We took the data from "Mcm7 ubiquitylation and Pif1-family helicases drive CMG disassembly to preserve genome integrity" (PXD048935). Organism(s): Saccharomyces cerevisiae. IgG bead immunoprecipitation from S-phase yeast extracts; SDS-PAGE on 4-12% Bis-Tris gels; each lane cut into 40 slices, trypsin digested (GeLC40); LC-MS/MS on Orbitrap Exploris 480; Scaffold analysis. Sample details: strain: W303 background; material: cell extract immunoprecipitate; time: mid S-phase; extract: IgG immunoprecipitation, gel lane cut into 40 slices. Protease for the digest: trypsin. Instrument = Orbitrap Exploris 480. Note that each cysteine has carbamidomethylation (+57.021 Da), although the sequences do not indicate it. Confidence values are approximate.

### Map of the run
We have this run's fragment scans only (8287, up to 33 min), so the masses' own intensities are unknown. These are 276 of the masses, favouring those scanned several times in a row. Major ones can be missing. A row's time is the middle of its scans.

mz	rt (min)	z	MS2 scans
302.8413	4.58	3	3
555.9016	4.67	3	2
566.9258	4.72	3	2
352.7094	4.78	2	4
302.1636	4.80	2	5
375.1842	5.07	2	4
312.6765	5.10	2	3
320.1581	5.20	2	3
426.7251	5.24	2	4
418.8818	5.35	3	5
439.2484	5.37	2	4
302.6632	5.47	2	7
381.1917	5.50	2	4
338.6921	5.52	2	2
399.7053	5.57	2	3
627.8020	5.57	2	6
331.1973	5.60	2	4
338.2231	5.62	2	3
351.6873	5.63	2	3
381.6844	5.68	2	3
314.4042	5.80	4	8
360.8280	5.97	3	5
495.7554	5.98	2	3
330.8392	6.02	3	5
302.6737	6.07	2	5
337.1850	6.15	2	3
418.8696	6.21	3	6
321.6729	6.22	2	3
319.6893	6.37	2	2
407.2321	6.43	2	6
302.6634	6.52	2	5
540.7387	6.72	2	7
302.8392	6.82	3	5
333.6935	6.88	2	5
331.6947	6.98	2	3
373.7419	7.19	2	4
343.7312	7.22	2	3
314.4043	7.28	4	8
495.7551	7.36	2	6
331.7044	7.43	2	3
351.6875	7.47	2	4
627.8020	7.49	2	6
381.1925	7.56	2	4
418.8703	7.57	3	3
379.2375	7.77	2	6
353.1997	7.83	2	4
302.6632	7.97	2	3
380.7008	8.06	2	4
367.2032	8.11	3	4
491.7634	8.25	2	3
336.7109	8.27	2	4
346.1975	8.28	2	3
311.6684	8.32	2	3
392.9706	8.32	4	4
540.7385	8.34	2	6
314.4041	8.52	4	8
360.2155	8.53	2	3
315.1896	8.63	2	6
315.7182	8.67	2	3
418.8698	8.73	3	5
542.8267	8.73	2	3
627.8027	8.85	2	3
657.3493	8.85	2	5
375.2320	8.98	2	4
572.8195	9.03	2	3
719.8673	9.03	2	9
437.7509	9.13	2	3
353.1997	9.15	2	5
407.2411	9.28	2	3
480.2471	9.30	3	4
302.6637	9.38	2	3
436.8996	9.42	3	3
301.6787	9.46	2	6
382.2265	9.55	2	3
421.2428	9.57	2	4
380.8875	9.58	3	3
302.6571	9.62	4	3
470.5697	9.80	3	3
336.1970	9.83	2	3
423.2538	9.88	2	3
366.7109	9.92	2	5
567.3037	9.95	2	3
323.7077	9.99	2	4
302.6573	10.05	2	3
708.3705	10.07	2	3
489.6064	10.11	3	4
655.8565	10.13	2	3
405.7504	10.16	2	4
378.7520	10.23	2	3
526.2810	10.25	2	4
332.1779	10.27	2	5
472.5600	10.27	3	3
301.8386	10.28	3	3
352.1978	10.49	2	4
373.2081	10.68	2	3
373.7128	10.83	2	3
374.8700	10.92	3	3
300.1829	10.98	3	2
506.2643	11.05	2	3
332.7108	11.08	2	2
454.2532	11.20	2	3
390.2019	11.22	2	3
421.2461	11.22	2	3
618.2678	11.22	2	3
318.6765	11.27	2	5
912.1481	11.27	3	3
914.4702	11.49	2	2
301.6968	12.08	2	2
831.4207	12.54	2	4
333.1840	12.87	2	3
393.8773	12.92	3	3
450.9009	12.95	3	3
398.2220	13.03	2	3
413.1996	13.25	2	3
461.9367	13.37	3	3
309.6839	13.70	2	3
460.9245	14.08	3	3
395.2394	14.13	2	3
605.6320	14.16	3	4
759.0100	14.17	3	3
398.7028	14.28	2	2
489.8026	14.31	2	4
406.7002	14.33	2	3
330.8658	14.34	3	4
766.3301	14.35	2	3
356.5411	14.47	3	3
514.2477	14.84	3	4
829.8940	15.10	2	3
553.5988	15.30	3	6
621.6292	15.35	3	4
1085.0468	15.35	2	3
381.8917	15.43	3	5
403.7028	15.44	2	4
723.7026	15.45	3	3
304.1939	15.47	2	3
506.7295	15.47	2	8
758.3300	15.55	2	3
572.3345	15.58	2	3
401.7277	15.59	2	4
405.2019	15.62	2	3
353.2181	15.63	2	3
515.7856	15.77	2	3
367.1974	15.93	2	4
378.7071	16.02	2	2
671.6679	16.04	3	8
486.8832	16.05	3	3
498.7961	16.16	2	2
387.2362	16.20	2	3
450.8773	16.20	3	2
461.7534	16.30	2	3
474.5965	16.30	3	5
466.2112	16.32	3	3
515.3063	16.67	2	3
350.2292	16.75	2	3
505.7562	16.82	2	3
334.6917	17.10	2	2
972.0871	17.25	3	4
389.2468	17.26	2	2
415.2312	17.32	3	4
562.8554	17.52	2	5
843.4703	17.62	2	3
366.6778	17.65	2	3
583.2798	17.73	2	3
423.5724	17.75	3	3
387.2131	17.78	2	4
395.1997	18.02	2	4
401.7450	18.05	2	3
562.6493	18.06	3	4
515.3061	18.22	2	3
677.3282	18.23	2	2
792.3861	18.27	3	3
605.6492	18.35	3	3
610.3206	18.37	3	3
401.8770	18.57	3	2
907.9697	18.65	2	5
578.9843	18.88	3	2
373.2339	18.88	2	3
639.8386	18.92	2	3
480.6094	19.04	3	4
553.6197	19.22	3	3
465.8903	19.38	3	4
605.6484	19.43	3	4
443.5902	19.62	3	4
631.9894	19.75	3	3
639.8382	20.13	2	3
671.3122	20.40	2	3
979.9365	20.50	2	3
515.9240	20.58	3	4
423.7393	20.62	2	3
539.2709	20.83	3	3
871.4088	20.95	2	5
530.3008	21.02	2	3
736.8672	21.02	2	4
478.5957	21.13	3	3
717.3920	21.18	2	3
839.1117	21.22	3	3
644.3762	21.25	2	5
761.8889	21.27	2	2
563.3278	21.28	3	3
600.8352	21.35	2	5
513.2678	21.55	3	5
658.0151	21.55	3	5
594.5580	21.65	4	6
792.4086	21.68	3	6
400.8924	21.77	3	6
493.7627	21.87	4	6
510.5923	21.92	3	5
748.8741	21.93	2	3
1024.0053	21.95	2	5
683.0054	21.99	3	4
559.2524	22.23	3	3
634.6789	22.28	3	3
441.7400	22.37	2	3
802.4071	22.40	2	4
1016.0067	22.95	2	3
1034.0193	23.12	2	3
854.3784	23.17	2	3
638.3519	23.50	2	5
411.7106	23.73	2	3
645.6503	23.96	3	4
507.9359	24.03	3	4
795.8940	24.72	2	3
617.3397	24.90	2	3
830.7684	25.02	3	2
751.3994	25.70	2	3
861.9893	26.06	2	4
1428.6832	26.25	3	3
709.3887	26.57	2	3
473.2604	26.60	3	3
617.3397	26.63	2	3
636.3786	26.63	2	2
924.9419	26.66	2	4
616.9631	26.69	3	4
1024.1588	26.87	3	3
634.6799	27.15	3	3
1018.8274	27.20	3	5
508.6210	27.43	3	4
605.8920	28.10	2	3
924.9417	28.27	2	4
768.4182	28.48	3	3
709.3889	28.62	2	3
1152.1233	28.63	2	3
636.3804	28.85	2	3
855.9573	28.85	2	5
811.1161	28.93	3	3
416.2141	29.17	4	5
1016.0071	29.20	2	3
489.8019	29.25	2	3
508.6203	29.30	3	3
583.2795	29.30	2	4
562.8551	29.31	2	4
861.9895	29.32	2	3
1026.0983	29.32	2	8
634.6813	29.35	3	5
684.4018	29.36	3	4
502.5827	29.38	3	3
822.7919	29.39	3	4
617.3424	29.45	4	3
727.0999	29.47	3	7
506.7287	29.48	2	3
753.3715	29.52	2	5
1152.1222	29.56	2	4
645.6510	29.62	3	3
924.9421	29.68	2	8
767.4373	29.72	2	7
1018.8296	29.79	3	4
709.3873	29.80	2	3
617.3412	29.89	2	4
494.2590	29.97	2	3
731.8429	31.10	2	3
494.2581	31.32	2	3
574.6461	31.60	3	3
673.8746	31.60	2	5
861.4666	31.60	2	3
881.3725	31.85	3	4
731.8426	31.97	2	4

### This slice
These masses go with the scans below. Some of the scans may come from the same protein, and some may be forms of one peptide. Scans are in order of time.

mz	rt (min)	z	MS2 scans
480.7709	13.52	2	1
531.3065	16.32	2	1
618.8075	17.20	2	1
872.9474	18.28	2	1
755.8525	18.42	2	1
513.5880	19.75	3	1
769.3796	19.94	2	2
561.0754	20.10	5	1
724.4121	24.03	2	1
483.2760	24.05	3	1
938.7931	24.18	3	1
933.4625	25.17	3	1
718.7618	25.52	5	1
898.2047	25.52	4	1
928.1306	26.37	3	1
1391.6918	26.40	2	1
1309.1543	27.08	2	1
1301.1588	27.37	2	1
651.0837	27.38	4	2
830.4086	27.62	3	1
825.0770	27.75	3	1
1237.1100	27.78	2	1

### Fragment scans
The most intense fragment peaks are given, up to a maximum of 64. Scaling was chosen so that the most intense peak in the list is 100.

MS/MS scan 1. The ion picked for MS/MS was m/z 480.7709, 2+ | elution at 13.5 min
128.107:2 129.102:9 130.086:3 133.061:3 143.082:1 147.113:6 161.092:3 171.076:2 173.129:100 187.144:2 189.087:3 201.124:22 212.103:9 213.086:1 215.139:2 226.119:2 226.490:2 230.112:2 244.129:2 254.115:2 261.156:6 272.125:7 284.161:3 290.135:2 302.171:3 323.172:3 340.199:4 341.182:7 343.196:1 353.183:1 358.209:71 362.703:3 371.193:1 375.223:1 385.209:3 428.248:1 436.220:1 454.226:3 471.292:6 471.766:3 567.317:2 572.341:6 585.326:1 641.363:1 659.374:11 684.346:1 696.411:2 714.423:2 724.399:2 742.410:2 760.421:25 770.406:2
Proposed peptide: SLTSTIPNK (firm, 99%)
Matched peaks: 173.129 [a2], 358.209 [y3], 760.421 [y7], 201.124 [b2], 659.374 [y6], 212.103 [internal PN], 129.102 [y1-H2O], 341.182 [y3-NH3], 272.125 [internal TST-H2O], 261.156 [y2], 147.113 [y1], 572.341 [y5], 471.292 [y4], 340.199 [y3-H2O], 284.161 [b3-H2O], 302.171 [b3], 161.092 [internal TS-CO], 189.087 [internal TS], 130.086 [y1-NH3], 471.766 [prec-H2O++], 215.139 [internal LT], 187.144 [internal LT-CO], 290.135 [internal TST], 171.076 [internal TS-H2O], 244.129 [y2-NH3], 742.410 [y7-H2O], 585.326 [b6-H2O], 428.248 [y8-H2O++], 371.193 [b4-H2O], 641.363 [y6-H2O]

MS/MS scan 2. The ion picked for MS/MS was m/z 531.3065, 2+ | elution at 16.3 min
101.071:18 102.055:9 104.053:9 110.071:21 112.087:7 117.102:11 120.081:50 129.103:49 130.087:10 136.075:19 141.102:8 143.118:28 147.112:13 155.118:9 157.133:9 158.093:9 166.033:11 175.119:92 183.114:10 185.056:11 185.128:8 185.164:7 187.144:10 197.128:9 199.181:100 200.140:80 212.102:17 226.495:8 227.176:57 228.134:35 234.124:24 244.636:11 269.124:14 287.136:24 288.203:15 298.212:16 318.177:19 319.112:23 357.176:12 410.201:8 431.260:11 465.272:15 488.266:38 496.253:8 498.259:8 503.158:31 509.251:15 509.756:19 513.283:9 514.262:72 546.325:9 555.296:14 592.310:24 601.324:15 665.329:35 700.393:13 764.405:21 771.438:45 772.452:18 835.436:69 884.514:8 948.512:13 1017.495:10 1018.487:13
Proposed peptide: ILAVSM[Oxidation]INGK (firm, 99%)
Matched peaks: 199.181 [a2], 835.436 [y8], 227.176 [b2], 129.103 [y1-H2O], 771.438 [y8-CH4SO], 665.329 [y6], 764.405 [y7], 318.177 [y3], 298.212 [b3], 147.112 [y1], 948.512 [y9], 700.393 [y7-CH4SO], 431.260 [y4], 130.087 [y1-NH3], 104.053 [M immonium], 884.514 [y9-CH4SO]

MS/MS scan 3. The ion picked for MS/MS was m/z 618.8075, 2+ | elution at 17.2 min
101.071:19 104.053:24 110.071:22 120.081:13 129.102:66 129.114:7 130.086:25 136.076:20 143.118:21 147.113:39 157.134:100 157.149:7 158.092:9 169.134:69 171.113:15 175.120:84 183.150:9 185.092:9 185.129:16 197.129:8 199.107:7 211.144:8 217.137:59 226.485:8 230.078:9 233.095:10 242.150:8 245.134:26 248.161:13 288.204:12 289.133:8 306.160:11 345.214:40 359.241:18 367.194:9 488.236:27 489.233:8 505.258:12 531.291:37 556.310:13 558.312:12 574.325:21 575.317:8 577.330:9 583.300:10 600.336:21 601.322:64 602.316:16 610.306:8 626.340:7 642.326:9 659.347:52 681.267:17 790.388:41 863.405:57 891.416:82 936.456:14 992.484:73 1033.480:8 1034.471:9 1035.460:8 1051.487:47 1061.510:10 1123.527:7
Proposed peptide: LMTTMQGDALR (firm, 99%)
Matched peaks: 175.120 [y1], 992.484 [y9], 217.137 [a2], 659.347 [y6], 790.388 [y7], 531.291 [y5], 488.236 [y9-NH3++], 245.134 [b2], 104.053 [M immonium], 101.071 [Q immonium], 359.241 [y3], 288.204 [y2], 158.092 [y1-NH3], 642.326 [y6-NH3], 1123.527 [y10], 129.114 [R immonium]

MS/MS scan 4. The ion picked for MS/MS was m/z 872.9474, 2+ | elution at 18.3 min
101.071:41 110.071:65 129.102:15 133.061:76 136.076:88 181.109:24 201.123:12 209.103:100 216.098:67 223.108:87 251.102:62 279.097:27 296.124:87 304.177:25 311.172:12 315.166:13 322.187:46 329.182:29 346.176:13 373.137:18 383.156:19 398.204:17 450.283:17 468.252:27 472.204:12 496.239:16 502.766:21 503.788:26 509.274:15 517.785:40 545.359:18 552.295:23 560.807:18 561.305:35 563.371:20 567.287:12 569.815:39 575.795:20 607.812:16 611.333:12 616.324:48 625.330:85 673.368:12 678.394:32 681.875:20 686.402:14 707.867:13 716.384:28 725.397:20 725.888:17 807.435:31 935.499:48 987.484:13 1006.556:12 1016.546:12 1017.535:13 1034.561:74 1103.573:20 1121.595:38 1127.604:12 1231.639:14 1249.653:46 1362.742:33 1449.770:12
Proposed peptide: HAIKIDEQVSQISYN (firm, 99%)
Matched peaks: 209.103 [b2], 136.076 [Y immonium], 223.108 [internal SY-CO], 296.124 [y2], 625.330 [b11++], 133.061 [y1], 1034.561 [b9], 216.098 [internal SQ], 110.071 [H immonium], 251.102 [internal SY], 616.324 [b11-H2O++], 935.499 [b8], 322.187 [b3], 1249.653 [b11], 101.071 [Q immonium], 517.785 [b9++], 1121.595 [b10], 561.305 [b10++], 1362.742 [b12], 678.394 [b6], 807.435 [b7], 329.182 [internal SQI], 716.384 [b13-H2O++], 468.252 [b8++], 279.097 [y2-NH3], 304.177 [b3-H2O], 181.109 [a2], 552.295 [b10-H2O++], 681.875 [b12++], 563.371 [b5], 383.156 [y3], 545.359 [b5-H2O], 373.137 [internal DEQ], 450.283 [b4], 496.239 [y4], 509.274 [b9-NH3++], 1231.639 [b11-H2O], 1017.535 [b9-NH3], 315.166 [internal QVS], 1449.770 [b13], 472.204 [internal DEQV], 201.123 [internal IS], 1016.546 [b9-H2O], 311.172 [internal SQI-H2O]

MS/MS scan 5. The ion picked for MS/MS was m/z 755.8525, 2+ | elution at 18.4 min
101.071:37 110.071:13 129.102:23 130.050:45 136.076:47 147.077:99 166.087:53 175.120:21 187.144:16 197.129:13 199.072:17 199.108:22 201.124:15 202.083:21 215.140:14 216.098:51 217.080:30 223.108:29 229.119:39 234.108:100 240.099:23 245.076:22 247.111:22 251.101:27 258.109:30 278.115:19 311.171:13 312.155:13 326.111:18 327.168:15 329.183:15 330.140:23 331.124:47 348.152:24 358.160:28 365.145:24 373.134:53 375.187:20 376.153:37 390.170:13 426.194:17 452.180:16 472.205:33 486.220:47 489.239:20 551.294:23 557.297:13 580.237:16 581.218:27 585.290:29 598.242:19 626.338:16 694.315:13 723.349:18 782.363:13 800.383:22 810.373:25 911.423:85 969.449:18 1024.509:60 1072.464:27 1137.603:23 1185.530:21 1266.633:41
Proposed peptide: IDEQVSQISYNSQ (firm, 99%)
Matched peaks: 234.108 [y2], 147.077 [y1], 373.134 [internal DEQ], 216.098 [y2-H2O], 136.076 [Y immonium], 486.220 [b4], 331.124 [y3-NH3], 130.050 [y1-NH3], 229.119 [b2], 101.071 [Q immonium], 472.205 [internal DEQV], 217.080 [y2-NH3], 258.109 [internal EQ], 585.290 [b5], 223.108 [internal SY-CO], 358.160 [b3], 251.101 [internal SY], 581.218 [y5-NH3], 365.145 [internal SYN], 348.152 [y3], 330.140 [y3-H2O], 240.099 [internal EQ-H2O], 800.383 [b7], 245.076 [internal DE], 202.083 [internal NS], 278.115 [internal YN], 598.242 [y5], 580.237 [y5-H2O], 452.180 [internal SYNS], 329.183 [internal SQI], 201.124 [a2], 557.297 [a5], 694.315 [y6-NH3], 311.171 [internal SQI-H2O], 782.363 [b7-H2O]

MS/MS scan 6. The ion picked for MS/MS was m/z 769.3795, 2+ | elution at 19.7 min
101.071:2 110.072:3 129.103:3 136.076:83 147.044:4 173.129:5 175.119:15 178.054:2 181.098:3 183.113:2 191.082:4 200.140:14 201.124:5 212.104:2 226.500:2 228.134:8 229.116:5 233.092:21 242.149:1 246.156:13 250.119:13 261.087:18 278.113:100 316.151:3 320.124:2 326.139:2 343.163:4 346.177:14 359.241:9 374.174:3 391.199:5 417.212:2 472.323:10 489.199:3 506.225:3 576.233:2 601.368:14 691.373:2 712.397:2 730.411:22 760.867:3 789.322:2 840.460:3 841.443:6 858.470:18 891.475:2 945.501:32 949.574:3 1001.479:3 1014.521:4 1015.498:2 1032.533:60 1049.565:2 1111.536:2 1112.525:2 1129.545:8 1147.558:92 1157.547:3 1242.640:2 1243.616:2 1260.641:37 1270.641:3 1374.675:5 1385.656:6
Proposed peptide: YNIDSSQEELLAR (firm, 99%)
Matched peaks: 278.113 [b2], 1147.558 [y10], 136.076 [Y immonium], 1032.533 [y9], 1260.641 [y11], 945.501 [y8], 730.411 [y6], 261.087 [b2-NH3], 858.470 [y7], 175.119 [y1], 601.368 [y5], 200.140 [internal NI-CO], 250.119 [a2], 246.156 [y2], 472.323 [y4], 359.241 [y3], 1129.545 [y10-H2O], 228.134 [internal NI], 841.443 [y7-NH3], 391.199 [b3], 343.163 [internal NID], 1014.521 [y9-H2O], 506.225 [b4], 374.174 [b3-NH3], 760.867 [prec-NH3++], 316.151 [internal IDS], 489.199 [b4-NH3], 840.460 [y7-H2O], 1015.498 [y9-NH3], 1242.640 [y11-H2O], 1243.616 [y11-NH3], 576.233 [b5-NH3], 101.071 [Q immonium], 712.397 [y6-H2O]

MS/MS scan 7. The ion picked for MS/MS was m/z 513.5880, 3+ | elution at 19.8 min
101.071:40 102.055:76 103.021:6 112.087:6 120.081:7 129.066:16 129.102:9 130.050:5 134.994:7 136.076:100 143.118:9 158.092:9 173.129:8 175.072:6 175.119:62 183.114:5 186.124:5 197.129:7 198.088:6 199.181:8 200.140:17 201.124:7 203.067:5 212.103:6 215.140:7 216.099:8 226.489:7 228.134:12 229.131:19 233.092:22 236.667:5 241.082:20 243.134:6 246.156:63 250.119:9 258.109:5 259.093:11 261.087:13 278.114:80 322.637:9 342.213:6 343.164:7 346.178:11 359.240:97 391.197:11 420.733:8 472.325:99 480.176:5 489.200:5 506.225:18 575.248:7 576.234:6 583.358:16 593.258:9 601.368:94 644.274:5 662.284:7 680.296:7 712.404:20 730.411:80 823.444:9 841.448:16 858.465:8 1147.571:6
Proposed peptide: YNIDSSQEELLAR isolated at M+1 (firm, 99%)
Matched peaks: 136.076 [Y immonium], 472.325 [y4], 359.240 [y3], 601.368 [y5], 278.114 [b2], 730.411 [y6], 102.055 [E immonium], 246.156 [y2], 175.119 [y1], 101.071 [Q immonium], 241.082 [internal EE-H2O], 712.404 [y6-H2O], 229.131 [y2-NH3], 506.225 [b4], 200.140 [internal NI-CO], 583.358 [y5-H2O], 841.448 [y7-NH3], 261.087 [b2-NH3], 228.134 [internal NI], 391.197 [b3], 259.093 [internal EE], 593.258 [b5], 158.092 [y1-NH3], 250.119 [a2], 216.099 [internal SQ], 420.733 [y7-H2O++], 858.465 [y7], 662.284 [b6-H2O], 215.140 [internal EL-CO], 575.248 [b5-H2O], 343.164 [internal NID], 198.088 [internal SQ-H2O], 243.134 [internal EL], 112.087 [R-NH3 immonium], 342.213 [y3-NH3], 175.072 [internal SS], 576.234 [b5-NH3], 489.200 [b4-NH3], 258.109 [internal QE], 203.067 [internal DS], 236.667 [y4++]

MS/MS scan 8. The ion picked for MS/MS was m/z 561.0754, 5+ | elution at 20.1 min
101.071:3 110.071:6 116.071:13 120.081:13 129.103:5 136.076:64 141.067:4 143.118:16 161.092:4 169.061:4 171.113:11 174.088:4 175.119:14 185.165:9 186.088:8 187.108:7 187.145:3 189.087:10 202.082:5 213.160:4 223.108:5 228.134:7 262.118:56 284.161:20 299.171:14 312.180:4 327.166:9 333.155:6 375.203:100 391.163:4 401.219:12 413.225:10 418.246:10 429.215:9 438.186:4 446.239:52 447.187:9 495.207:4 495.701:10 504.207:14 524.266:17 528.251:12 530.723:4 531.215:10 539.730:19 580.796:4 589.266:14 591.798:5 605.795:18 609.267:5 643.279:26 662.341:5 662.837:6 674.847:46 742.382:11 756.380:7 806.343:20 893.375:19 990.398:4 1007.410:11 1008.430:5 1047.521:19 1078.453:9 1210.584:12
Proposed peptide: STIPNKVHELNDYIVANSYDDTHR (firm, 99%)
Matched peaks: 136.076 [Y immonium], 674.847 [b12++], 643.279 [y5], 806.343 [y6], 284.161 [b3-H2O], 893.375 [y7], 539.730 [y9++], 143.118 [internal VA-CO], 175.119 [y1], 504.207 [y8++], 589.266 [y10++], 528.251 [y4], 1007.410 [y8], 171.113 [internal VA], 531.215 [y9-NH3++], 189.087 [b2], 495.701 [y8-NH3++], 413.225 [y3], 185.165 [internal IV-CO], 1078.453 [y9], 447.187 [y7++], 186.088 [internal AN], 756.380 [b13++], 228.134 [internal LN], 110.071 [H immonium], 202.082 [internal NS], 438.186 [y7-H2O++], 161.092 [a2], 213.160 [internal IV], 312.180 [y2], 174.088 [internal NS-CO], 990.398 [y8-NH3], 530.723 [y9-H2O++], 495.207 [y8-H2O++]

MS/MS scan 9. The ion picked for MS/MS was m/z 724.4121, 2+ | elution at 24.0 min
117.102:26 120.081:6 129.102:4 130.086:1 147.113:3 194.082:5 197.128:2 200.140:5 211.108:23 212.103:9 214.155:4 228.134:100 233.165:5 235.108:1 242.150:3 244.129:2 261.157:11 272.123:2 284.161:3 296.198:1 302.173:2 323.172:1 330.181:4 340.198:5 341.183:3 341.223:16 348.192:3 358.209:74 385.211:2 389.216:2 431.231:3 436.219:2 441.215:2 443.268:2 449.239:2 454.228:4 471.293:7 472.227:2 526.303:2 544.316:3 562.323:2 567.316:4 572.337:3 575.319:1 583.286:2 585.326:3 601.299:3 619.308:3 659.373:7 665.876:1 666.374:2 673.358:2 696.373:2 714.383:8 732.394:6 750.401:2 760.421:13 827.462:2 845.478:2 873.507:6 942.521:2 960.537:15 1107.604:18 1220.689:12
Relative to scan 1, this peptide measures about 487.28 Da heavier. The peaks in common include that scan's y1, y2, y3, y4, y5, y6 and y7.
Proposed peptide: VQIFSLTSTIPNK (firm, 99%)
Matched peaks: 228.134 [b2], 358.209 [y3], 211.108 [b2-NH3], 1107.604 [y10], 960.537 [y9], 760.421 [y7], 1220.689 [y11], 261.157 [y2], 212.103 [internal PN], 659.373 [y6], 471.293 [y4], 120.081 [F immonium], 873.507 [y8], 200.140 [a2], 340.198 [y3-H2O], 330.181 [internal IFS-H2O], 129.102 [y1-H2O], 214.155 [internal QI-CO], 242.150 [internal QI], 341.183 [y3-NH3], 572.337 [y5], 348.192 [internal IFS], 147.113 [y1], 284.161 [internal SLT-H2O], 449.239 [internal FSLT], 244.129 [y2-NH3], 942.521 [y9-H2O], 389.216 [internal QIF], 666.374 [y12-H2O++ 13C], 302.173 [internal SLT], 235.108 [internal FS], 665.876 [y12-H2O++], 130.086 [y1-NH3], 575.319 [b5]

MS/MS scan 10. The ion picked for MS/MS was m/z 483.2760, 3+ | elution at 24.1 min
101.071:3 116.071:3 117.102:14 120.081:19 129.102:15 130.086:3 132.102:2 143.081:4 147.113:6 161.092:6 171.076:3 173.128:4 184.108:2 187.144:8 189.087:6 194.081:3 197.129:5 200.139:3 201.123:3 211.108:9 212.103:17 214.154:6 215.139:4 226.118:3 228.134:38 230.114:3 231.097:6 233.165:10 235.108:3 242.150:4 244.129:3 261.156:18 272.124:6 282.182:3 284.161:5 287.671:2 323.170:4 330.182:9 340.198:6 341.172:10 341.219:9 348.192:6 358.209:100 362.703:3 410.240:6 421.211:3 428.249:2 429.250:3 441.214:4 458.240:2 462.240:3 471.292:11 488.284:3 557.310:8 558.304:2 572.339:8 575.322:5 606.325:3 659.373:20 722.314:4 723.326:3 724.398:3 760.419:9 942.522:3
Same neutral mass as scan 9, at another charge and at about the same time. Recurring here: that scan's b5, y1, y2, y3, y4, y5, y6 and y7.
Proposed peptide: VQIFSLTSTIPNK (firm, 99%)
Matched peaks: 358.209 [y3], 228.134 [b2], 659.373 [y6], 120.081 [F immonium], 261.156 [y2], 212.103 [internal PN], 129.102 [y1-H2O], 471.292 [y4], 760.419 [y7], 341.219 [b3], 211.108 [b2-NH3], 330.182 [internal IFS-H2O], 572.339 [y5], 187.144 [internal LT-CO], 557.310 [b5-H2O], 348.192 [internal IFS], 189.087 [internal TS], 147.113 [y1], 340.198 [y3-H2O], 214.154 [internal QI-CO], 161.092 [internal TS-CO], 575.322 [b5], 197.129 [internal LT-H2O], 242.150 [internal QI], 215.139 [internal LT], 173.128 [internal SL-CO], 942.522 [y9-H2O], 244.129 [y2-NH3], 171.076 [internal TS-H2O], 488.284 [b4], 200.139 [a2], 235.108 [internal FS], 201.123 [internal SL], 130.086 [y1-NH3], 101.071 [Q immonium], 184.108 [internal PN-CO], 428.249 [y8-H2O++]

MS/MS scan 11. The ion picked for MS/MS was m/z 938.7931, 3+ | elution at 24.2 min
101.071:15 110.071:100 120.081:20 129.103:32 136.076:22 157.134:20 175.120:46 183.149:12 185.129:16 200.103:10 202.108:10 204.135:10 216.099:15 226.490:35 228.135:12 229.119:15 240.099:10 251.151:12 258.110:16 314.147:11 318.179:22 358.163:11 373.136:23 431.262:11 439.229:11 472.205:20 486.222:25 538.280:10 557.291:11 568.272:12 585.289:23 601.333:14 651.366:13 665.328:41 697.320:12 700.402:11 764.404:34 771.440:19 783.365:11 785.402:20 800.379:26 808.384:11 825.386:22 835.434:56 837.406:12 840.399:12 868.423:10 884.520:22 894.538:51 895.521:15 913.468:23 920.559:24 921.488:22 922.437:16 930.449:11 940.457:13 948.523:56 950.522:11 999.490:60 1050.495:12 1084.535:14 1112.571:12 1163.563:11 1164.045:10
Compared with scan 2, the neutral mass is about 1752.76 Da heavier. Shared peaks include that scan's y3, y4, y6, y7, y8 and y9.
Proposed peptide: IDEQVSQISYNSQM[Oxidation]NILAVSM[Oxidation]INGK (firm, 99%)
Matched peaks: 999.490 [y18-NH3++], 948.523 [y9], 835.434 [y8], 665.328 [y6], 764.404 [y7], 129.103 [y1-H2O], 800.379 [b7], 486.222 [b4], 373.136 [internal DEQ], 585.289 [b5], 913.468 [b8], 884.520 [y9-CH4SO], 318.179 [y3], 136.076 [Y immonium], 472.205 [internal DEQV], 771.440 [y8-CH4SO], 101.071 [Q immonium], 229.119 [b2], 601.333 [y6-CH4SO], 568.272 [b5-NH3], 431.262 [y4], 358.163 [b3], 783.365 [b7-NH3], 700.402 [y7-CH4SO], 1163.563 [b10], 204.135 [y2]

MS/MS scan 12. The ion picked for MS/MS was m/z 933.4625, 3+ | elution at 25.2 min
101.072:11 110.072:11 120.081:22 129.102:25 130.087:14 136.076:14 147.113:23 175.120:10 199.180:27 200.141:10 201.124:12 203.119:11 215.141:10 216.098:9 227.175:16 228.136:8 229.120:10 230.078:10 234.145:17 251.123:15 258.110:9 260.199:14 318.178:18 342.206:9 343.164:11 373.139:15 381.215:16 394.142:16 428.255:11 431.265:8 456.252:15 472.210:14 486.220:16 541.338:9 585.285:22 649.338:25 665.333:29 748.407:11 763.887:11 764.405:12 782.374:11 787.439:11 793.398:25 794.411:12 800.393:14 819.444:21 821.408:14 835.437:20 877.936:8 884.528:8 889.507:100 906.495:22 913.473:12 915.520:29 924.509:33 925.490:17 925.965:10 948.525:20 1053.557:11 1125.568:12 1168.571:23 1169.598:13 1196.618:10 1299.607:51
Against scan 11, the neutral mass is about 15.99 Da lighter. The peaks in common include that scan's b7, b8, y3, y4, y6, y7, y8 and y9.
Proposed peptide: IDEQVSQISYNSQMNILAVSM[Oxidation]INGK (good, 95%)
Matched peaks: 665.333 [y6], 129.102 [y1-H2O], 147.113 [y1], 585.285 [b5], 948.525 [y9], 835.437 [y8], 318.178 [y3], 486.220 [b4], 373.139 [internal DEQ], 472.210 [internal DEQV], 800.393 [b7], 136.076 [Y immonium], 130.087 [y1-NH3], 913.473 [b8], 764.405 [y7], 201.124 [a2], 782.374 [b7-H2O], 428.255 [internal VSQI], 101.072 [Q immonium], 229.120 [b2], 884.528 [y9-CH4SO], 431.265 [y4]

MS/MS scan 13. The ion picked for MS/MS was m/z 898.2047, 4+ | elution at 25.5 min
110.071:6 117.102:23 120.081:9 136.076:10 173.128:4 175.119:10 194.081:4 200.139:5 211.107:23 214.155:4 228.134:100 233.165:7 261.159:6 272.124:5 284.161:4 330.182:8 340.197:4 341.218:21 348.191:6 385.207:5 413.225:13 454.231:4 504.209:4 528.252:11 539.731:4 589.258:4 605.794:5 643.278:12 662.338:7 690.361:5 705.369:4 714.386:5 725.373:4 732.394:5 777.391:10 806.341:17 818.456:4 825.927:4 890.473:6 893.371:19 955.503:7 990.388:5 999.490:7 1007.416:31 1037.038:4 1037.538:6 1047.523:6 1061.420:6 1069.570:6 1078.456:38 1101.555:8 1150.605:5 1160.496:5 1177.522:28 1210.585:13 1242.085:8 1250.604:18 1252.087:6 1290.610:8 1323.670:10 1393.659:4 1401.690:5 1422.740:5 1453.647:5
Relative to scan 8, this peptide measures about 788.45 Da heavier. Recurring here: that scan's y4, y5, y6, y7, y8, y8++, y9 and y9++. Moved by the same mass, divided by the ion's charge: scan 8's b13++ to 1150.605 (b20++ here).
Proposed peptide: VQIFSLTSTIPNKVHELNDYIVANSYDDTHR (good, 90%)
Matched peaks: 228.134 [b2], 1078.456 [y9], 1007.416 [y8], 1177.522 [y10], 211.107 [b2-NH3], 341.218 [b3], 893.371 [y7], 1250.604 [y21++], 806.341 [y6], 413.225 [y3], 643.278 [y5], 528.252 [y4], 175.119 [y1], 136.076 [Y immonium], 120.081 [F immonium], 330.182 [internal IFS-H2O], 1242.085 [y21-NH3++], 1290.610 [y11], 233.165 [internal IF-CO], 1061.420 [y9-NH3], 261.159 [internal IF], 348.191 [internal IFS], 110.071 [H immonium], 990.388 [y8-NH3], 1160.496 [y10-NH3], 1150.605 [b20++], 200.139 [a2], 539.731 [y9++], 705.369 [internal PNKVHE], 504.209 [y8++], 340.197 [internal PNK]

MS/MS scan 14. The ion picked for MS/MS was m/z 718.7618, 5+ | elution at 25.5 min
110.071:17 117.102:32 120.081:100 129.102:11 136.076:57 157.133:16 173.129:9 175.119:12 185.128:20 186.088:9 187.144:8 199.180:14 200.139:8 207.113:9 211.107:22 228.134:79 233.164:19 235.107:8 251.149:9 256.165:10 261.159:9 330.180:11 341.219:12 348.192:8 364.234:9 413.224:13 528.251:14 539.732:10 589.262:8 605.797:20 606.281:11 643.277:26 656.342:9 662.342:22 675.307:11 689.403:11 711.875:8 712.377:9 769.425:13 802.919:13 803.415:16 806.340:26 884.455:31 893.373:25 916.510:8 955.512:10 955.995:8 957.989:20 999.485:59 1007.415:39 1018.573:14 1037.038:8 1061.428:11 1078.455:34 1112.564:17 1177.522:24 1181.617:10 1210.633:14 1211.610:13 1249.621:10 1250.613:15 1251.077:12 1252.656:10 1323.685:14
The same neutral mass as scan 13, in a different charge state and at about the same time. The peaks in common include that scan's y4, y5, y6, y7, y8, y9, y9++ and y10.
Proposed peptide: VQIFSLTSTIPNKVHELNDYIVANSYDDTHR (good, 90%)
Matched peaks: 120.081 [F immonium], 228.134 [b2], 136.076 [Y immonium], 1007.415 [y8], 1078.455 [y9], 643.277 [y5], 806.340 [y6], 893.373 [y7], 1177.522 [y10], 211.107 [b2-NH3], 233.164 [internal IF-CO], 110.071 [H immonium], 528.251 [y4], 413.224 [y3], 175.119 [y1], 341.219 [b3], 330.180 [internal IFS-H2O], 1061.428 [y9-NH3], 539.732 [y9++], 261.159 [internal IF], 186.088 [internal AN], 207.113 [y3++], 200.139 [a2], 589.262 [y10++], 235.107 [internal FS], 348.192 [internal IFS]
Looks chimeric with: FNKEQQNAFYEILHLPNLNEEQR, charge 4, m/z 719.36; its peaks: 675.307 [y5], 999.485 [y8], 1112.564 [y9], 1249.621 [y10]

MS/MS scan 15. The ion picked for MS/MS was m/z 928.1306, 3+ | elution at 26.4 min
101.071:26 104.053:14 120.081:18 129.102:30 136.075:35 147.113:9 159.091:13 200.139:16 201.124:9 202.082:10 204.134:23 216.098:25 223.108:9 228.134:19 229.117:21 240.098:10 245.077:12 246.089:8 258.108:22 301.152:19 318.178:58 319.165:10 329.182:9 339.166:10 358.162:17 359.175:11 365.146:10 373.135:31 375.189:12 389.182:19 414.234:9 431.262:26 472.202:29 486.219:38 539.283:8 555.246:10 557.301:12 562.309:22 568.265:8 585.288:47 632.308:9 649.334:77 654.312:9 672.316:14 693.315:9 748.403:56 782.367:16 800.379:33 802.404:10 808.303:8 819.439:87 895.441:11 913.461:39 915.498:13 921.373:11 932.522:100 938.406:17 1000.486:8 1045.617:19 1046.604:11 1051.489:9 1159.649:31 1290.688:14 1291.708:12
Compared with scan 12, the neutral mass is about 16.00 Da lighter. The peaks in common include scan 12's b2, b4, b5, b7, b8, y1, y3 and y4. Moved by the same mass: scan 12's y6 to 649.334, y7 to 748.403, y8 to 819.439, y9 to 932.522.
Proposed peptide: IDEQVSQISYNSQMNILAVSMINGK (firm, 99%)
Matched peaks: 932.522 [y9], 819.439 [y8], 649.334 [y6], 318.178 [y3], 748.403 [y7], 585.288 [b5], 913.461 [b8], 486.219 [b4], 136.075 [Y immonium], 800.379 [b7], 1159.649 [y11], 373.135 [internal DEQ], 129.102 [y1-H2O], 472.202 [internal DEQV], 101.071 [Q immonium], 431.262 [y4], 216.098 [internal SQ], 204.134 [y2], 258.108 [internal EQ], 229.117 [b2], 228.134 [internal QV], 1045.617 [y10], 301.152 [y3-NH3], 389.182 [internal AVSM], 358.162 [b3], 782.367 [b7-H2O], 200.139 [internal QV-CO], 1290.688 [y12], 104.053 [M immonium], 672.316 [b6], 915.498 [y9-NH3], 245.077 [internal DE], 359.175 [internal MNI], 895.441 [b8-H2O], 240.098 [internal EQ-H2O], 802.404 [y8-NH3], 202.082 [internal NS], 365.146 [internal SYN], 632.308 [y6-NH3], 201.124 [a2], 147.113 [y1], 329.182 [internal SQI], 654.312 [b6-H2O], 414.234 [y4-NH3], 568.265 [b5-NH3], 246.089 [internal MN], 1000.486 [b9]

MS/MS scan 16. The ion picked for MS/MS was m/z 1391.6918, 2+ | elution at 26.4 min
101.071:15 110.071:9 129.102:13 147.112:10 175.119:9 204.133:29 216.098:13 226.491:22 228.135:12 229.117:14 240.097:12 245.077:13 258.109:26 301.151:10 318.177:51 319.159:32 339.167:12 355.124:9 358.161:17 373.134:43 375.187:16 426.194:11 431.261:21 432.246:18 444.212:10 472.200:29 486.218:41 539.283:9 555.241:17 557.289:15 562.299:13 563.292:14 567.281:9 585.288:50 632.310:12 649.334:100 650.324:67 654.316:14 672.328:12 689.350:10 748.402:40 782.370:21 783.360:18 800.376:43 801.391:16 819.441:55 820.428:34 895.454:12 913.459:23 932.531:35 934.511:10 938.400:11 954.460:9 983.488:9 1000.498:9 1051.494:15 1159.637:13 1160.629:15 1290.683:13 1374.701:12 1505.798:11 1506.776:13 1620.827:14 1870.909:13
The same neutral mass as scan 15, at another charge and at about the same time. Recurring here: scan 15's y3, y4, y6, y7, y8, y9, y11 and y12.
Proposed peptide: IDEQVSQISYNSQMNILAVSMINGK (firm, 99%)
Matched peaks: 649.334 [y6], 819.441 [y8], 318.177 [y3], 585.288 [b5], 373.134 [internal DEQ], 800.376 [b7], 486.218 [b4], 748.402 [y7], 932.531 [y9], 472.200 [internal DEQV], 204.133 [y2], 258.109 [internal EQ], 913.459 [b8], 431.261 [y4], 782.370 [b7-H2O], 783.360 [b7-NH3], 358.161 [b3], 101.071 [Q immonium], 557.289 [a5], 229.117 [b2], 654.316 [b6-H2O], 216.098 [internal SQ], 245.077 [internal DE], 129.102 [y1-H2O], 1159.637 [y11], 1290.683 [y12], 562.299 [y5], 895.454 [b8-H2O], 240.097 [internal EQ-H2O], 228.135 [internal QV], 672.328 [b6], 632.310 [y6-NH3], 1505.798 [y14], 301.151 [y3-NH3], 444.212 [internal EQVS], 147.112 [y1], 983.488 [y18-NH3++], 567.281 [b5-H2O], 1000.498 [b9], 355.124 [internal DEQ-H2O]

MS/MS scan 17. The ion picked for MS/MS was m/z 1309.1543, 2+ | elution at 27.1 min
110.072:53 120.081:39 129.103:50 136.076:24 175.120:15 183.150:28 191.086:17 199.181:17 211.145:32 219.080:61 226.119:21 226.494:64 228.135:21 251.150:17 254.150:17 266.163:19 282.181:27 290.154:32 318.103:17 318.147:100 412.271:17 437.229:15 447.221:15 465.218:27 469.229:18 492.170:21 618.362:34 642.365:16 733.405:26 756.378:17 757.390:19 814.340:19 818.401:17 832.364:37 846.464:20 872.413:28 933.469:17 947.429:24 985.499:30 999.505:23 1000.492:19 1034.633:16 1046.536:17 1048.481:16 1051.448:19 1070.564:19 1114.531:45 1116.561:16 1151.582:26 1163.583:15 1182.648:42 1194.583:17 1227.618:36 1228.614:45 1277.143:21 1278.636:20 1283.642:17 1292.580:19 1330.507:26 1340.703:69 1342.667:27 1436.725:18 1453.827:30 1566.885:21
Proposed peptide: M[Oxidation]AVFGGDDLELILLELDDETHKK (firm, 99%)
Matched peaks: 318.147 [b3], 1340.703 [y11], 219.080 [b2], 110.072 [H immonium], 129.103 [y1-H2O], 1228.614 [y10 13C], 1114.531 [y9], 120.081 [F immonium], 1227.618 [y10], 290.154 [a3], 985.499 [y8], 872.413 [y7], 465.218 [b4], 1566.885 [y13], 1051.448 [b10], 757.390 [y6], 254.150 [b3-CH4SO], 412.271 [y3], 191.086 [a2], 642.365 [y5]

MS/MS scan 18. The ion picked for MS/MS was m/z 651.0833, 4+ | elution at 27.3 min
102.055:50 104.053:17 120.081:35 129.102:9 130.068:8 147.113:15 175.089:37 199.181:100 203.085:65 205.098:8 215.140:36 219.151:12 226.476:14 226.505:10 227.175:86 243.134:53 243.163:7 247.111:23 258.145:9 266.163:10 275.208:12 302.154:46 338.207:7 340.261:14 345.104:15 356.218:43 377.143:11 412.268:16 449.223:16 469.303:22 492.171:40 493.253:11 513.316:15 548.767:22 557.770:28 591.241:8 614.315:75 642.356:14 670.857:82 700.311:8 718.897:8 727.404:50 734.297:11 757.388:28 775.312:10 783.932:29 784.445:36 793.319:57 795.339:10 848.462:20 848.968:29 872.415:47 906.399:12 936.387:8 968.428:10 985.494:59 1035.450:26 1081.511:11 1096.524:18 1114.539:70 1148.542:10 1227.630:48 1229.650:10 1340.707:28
Against scan 17, the neutral mass is about 15.99 Da lighter. Shared peaks include scan 17's y3, y5, y6, y7, y8, y9, y10 and y11. Moved by the same mass: that scan's b2 to 203.085, b3 to 302.154, b4 to 449.223, b10 to 1035.450.
Proposed peptide: MAVFGGDDLELILLELDDETHKK (firm, 99%)
Matched peaks: 199.181 [internal LI-CO], 227.175 [internal LI], 670.857 [y11++], 614.315 [y10++], 1114.539 [y9], 203.085 [b2], 985.494 [y8], 793.319 [b8], 243.134 [internal LE], 727.404 [y12++], 102.055 [E immonium], 1227.630 [y10], 872.415 [y7], 302.154 [b3], 356.218 [internal LEL], 175.089 [a2], 215.140 [internal LE-CO], 120.081 [F immonium], 848.968 [y14++ 13C], 557.770 [y9++], 1340.707 [y11], 757.388 [y6], 1035.450 [b10], 548.767 [y9-H2O++], 469.303 [internal LELI], 848.462 [y14++], 1096.524 [y9-H2O], 104.053 [M immonium], 449.223 [b4], 412.268 [y3], 345.104 [internal GGDD], 147.113 [y1], 513.316 [y4], 340.261 [internal LIL], 642.356 [y5], 275.208 [y2], 906.399 [b9], 377.143 [internal FGGD], 493.253 [y8++], 1148.542 [b11], 266.163 [internal HK], 775.312 [b8-H2O], 129.102 [y1-H2O], 205.098 [internal FG], 338.207 [internal LEL-H2O]

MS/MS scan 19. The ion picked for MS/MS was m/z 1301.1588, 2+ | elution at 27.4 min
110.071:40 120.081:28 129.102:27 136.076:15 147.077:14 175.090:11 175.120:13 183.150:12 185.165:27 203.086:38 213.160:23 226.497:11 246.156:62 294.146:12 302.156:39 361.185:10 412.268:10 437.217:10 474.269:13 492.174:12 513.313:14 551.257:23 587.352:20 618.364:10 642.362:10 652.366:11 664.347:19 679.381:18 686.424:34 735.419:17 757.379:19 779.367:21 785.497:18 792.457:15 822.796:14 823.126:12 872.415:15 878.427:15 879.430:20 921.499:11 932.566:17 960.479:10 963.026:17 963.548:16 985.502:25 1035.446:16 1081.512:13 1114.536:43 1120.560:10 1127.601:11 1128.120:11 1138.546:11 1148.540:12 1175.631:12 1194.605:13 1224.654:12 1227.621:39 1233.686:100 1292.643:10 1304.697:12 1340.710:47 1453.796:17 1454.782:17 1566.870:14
Same neutral mass as scan 18, in a different charge state and at about the same time. Shared peaks include that scan's y4, y5, y6, y7, y8, y9, y10 and y11.
Proposed peptide: MAVFGGDDLELILLELDDETHKK (firm, 99%)
Matched peaks: 1340.710 [y11], 1114.536 [y9], 110.071 [H immonium], 1227.621 [y10], 302.156 [b3], 203.086 [b2], 120.081 [F immonium], 129.102 [y1-H2O], 985.502 [y8], 757.379 [y6], 1453.796 [y12], 1035.446 [b10], 872.415 [y7], 513.313 [y4], 1566.870 [y13], 1148.540 [b11], 175.090 [a2], 642.362 [y5], 361.185 [internal VFGG], 1292.643 [prec-NH3++], 412.268 [y3]

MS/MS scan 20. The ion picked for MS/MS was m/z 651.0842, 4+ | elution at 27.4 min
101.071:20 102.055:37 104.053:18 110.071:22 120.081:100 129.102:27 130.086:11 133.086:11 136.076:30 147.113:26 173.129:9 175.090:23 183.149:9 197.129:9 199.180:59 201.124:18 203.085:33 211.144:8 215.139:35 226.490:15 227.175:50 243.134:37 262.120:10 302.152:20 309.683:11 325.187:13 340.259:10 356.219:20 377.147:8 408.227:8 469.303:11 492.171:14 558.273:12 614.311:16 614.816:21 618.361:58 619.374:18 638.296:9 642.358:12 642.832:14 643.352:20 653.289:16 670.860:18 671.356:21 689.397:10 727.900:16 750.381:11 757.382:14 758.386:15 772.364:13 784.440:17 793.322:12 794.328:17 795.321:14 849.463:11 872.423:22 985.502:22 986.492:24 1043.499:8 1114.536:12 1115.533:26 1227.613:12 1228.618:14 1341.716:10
The same precursor as scan 18 and at about the same time. Shared peaks include that scan's y5, y6, y7, y8, y9, y10, y10++ and y11++.
Proposed peptide: MAVFGGDDLELILLELDDETHKK (firm, 99%)
Matched peaks: 120.081 [F immonium], 102.055 [E immonium], 203.085 [b2], 129.102 [y1-H2O], 147.113 [y1], 175.090 [a2], 110.071 [H immonium], 985.502 [y8], 872.423 [y7], 671.356 [y11++ 13C], 614.816 [y10++ 13C], 302.152 [b3], 356.219 [internal LEL], 104.053 [M immonium], 670.860 [y11++], 614.311 [y10++], 1228.618 [y10 13C], 757.382 [y6], 1114.536 [y9], 793.322 [b8], 642.358 [y5], 1227.613 [y10], 469.303 [internal LELI], 130.086 [y1-NH3], 262.120 [internal FGG], 340.259 [internal LIL], 377.147 [internal FGGD]

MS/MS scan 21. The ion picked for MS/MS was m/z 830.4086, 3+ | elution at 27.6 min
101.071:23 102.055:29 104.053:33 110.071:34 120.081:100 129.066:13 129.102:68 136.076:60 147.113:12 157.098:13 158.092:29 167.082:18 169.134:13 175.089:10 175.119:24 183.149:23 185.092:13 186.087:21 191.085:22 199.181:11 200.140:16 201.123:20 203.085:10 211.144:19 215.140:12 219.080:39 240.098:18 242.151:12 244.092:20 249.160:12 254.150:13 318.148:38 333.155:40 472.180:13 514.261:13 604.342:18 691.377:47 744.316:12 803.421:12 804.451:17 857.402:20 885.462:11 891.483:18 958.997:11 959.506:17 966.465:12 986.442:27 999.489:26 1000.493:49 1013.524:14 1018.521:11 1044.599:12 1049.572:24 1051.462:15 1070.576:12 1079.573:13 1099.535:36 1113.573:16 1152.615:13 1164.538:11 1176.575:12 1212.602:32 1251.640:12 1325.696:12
Against scan 17, the neutral mass is about 128.09 Da lighter. Shared peaks include that scan's b2 and b3. Moved by the same mass: that scan's y7 to 744.316 (y6 here), y8 to 857.402 (y7 here), y9 to 986.442 (y8 here), y10 to 1099.535 (y9 here), y11 to 1212.602 (y10 here).
Proposed peptide: M[Oxidation]AVFGGDDLELILLELDDETHK (good, 90%)
Matched peaks: 120.081 [F immonium], 129.102 [y1-H2O], 219.080 [b2], 318.148 [b3], 1099.535 [y9], 110.071 [H immonium], 104.053 [M immonium], 1212.602 [y10], 102.055 [E immonium], 986.442 [y8], 191.085 [a2], 857.402 [y7], 254.150 [b3-CH4SO], 514.261 [y4], 1325.696 [y11], 147.113 [y1], 744.316 [y6], 1164.538 [b11]

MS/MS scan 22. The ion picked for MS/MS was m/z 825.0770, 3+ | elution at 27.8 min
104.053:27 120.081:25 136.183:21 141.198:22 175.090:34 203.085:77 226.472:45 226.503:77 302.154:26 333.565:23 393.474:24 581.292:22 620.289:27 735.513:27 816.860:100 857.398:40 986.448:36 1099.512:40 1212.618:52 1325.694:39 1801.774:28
Compared with scan 21, the neutral mass is about 15.99 Da lighter. Shared peaks include scan 21's y7, y8, y9, y10 and y11. Shifted by that mass: that scan's b2 to 203.085, b3 to 302.154.
Proposed peptide: MAVFGGDDLELILLELDDETHK (good, 90%)
Matched peaks: 203.085 [b2], 1212.618 [y10], 1099.512 [y9], 857.398 [y7], 1325.694 [y11], 986.448 [y8], 175.090 [a2], 104.053 [M immonium], 302.154 [b3], 120.081 [F immonium]

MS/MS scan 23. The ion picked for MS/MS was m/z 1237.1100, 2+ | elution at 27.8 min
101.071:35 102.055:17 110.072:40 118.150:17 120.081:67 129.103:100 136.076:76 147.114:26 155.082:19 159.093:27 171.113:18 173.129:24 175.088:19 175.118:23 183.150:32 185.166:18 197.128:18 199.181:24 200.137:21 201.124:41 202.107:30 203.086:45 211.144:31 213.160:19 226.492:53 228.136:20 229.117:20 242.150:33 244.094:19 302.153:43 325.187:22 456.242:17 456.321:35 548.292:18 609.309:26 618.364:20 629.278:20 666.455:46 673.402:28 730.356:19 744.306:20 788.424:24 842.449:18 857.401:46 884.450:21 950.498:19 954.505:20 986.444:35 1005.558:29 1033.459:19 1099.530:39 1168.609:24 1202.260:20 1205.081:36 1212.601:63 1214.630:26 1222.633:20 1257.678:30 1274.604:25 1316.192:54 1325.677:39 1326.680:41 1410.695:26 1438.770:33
Same neutral mass as scan 22, in a different charge state and at about the same time. Shared peaks include that scan's b2, b3, y7, y8, y9, y10 and y11.
Proposed peptide: MAVFGGDDLELILLELDDETHK (firm, 99%)
Matched peaks: 129.103 [y1-H2O], 120.081 [F immonium], 1212.601 [y10], 857.401 [y7], 203.086 [b2], 302.153 [b3], 1326.680 [y11 13C], 110.072 [H immonium], 1099.530 [y9], 1325.677 [y11], 986.444 [y8], 1438.770 [y12], 147.114 [y1], 744.306 [y6], 629.278 [y5], 175.088 [a2], 102.055 [E immonium]

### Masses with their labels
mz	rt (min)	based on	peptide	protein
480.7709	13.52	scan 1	SLTSTIPNK	CTF4
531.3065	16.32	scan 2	ILAVSM[Oxidation]INGK	CTF4
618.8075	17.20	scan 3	LMTTMQGDALR	CTF4
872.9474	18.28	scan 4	HAIKIDEQVSQISYN	CTF4
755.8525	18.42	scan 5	IDEQVSQISYNSQ	CTF4
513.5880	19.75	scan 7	YNIDSSQEELLAR isolated at M+1	CTF4
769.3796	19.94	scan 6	YNIDSSQEELLAR	CTF4
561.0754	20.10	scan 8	STIPNKVHELNDYIVANSYDDTHR	CTF4
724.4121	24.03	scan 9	VQIFSLTSTIPNK	CTF4
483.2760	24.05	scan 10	VQIFSLTSTIPNK	CTF4
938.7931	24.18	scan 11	IDEQVSQISYNSQM[Oxidation]NILAVSM[Oxidation]INGK	CTF4
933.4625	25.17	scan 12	IDEQVSQISYNSQMNILAVSM[Oxidation]INGK	CTF4
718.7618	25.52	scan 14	VQIFSLTSTIPNKVHELNDYIVANSYDDTHR	CTF4
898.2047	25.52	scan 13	VQIFSLTSTIPNKVHELNDYIVANSYDDTHR	CTF4
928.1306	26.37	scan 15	IDEQVSQISYNSQMNILAVSMINGK	CTF4
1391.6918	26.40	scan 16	IDEQVSQISYNSQMNILAVSMINGK	CTF4
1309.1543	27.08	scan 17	M[Oxidation]AVFGGDDLELILLELDDETHKK	CTF4
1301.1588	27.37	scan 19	MAVFGGDDLELILLELDDETHKK	CTF4
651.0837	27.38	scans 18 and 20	MAVFGGDDLELILLELDDETHKK	CTF4
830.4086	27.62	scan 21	M[Oxidation]AVFGGDDLELILLELDDETHK	CTF4
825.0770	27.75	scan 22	MAVFGGDDLELILLELDDETHK	CTF4
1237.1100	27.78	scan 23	MAVFGGDDLELILLELDDETHK	CTF4

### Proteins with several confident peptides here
- Scans 1, 2, 3, 4, 5, 6, 7, 8, 9, 10, 11, 12, 13, 14, 15, 16, 17, 18, 19, 20, 21, 22 and 23: 12 peptides of DNA polymerase alpha-binding protein (CTF4, Q01454). These scans cover residues 69-92 and 108-190 of its 927 residues.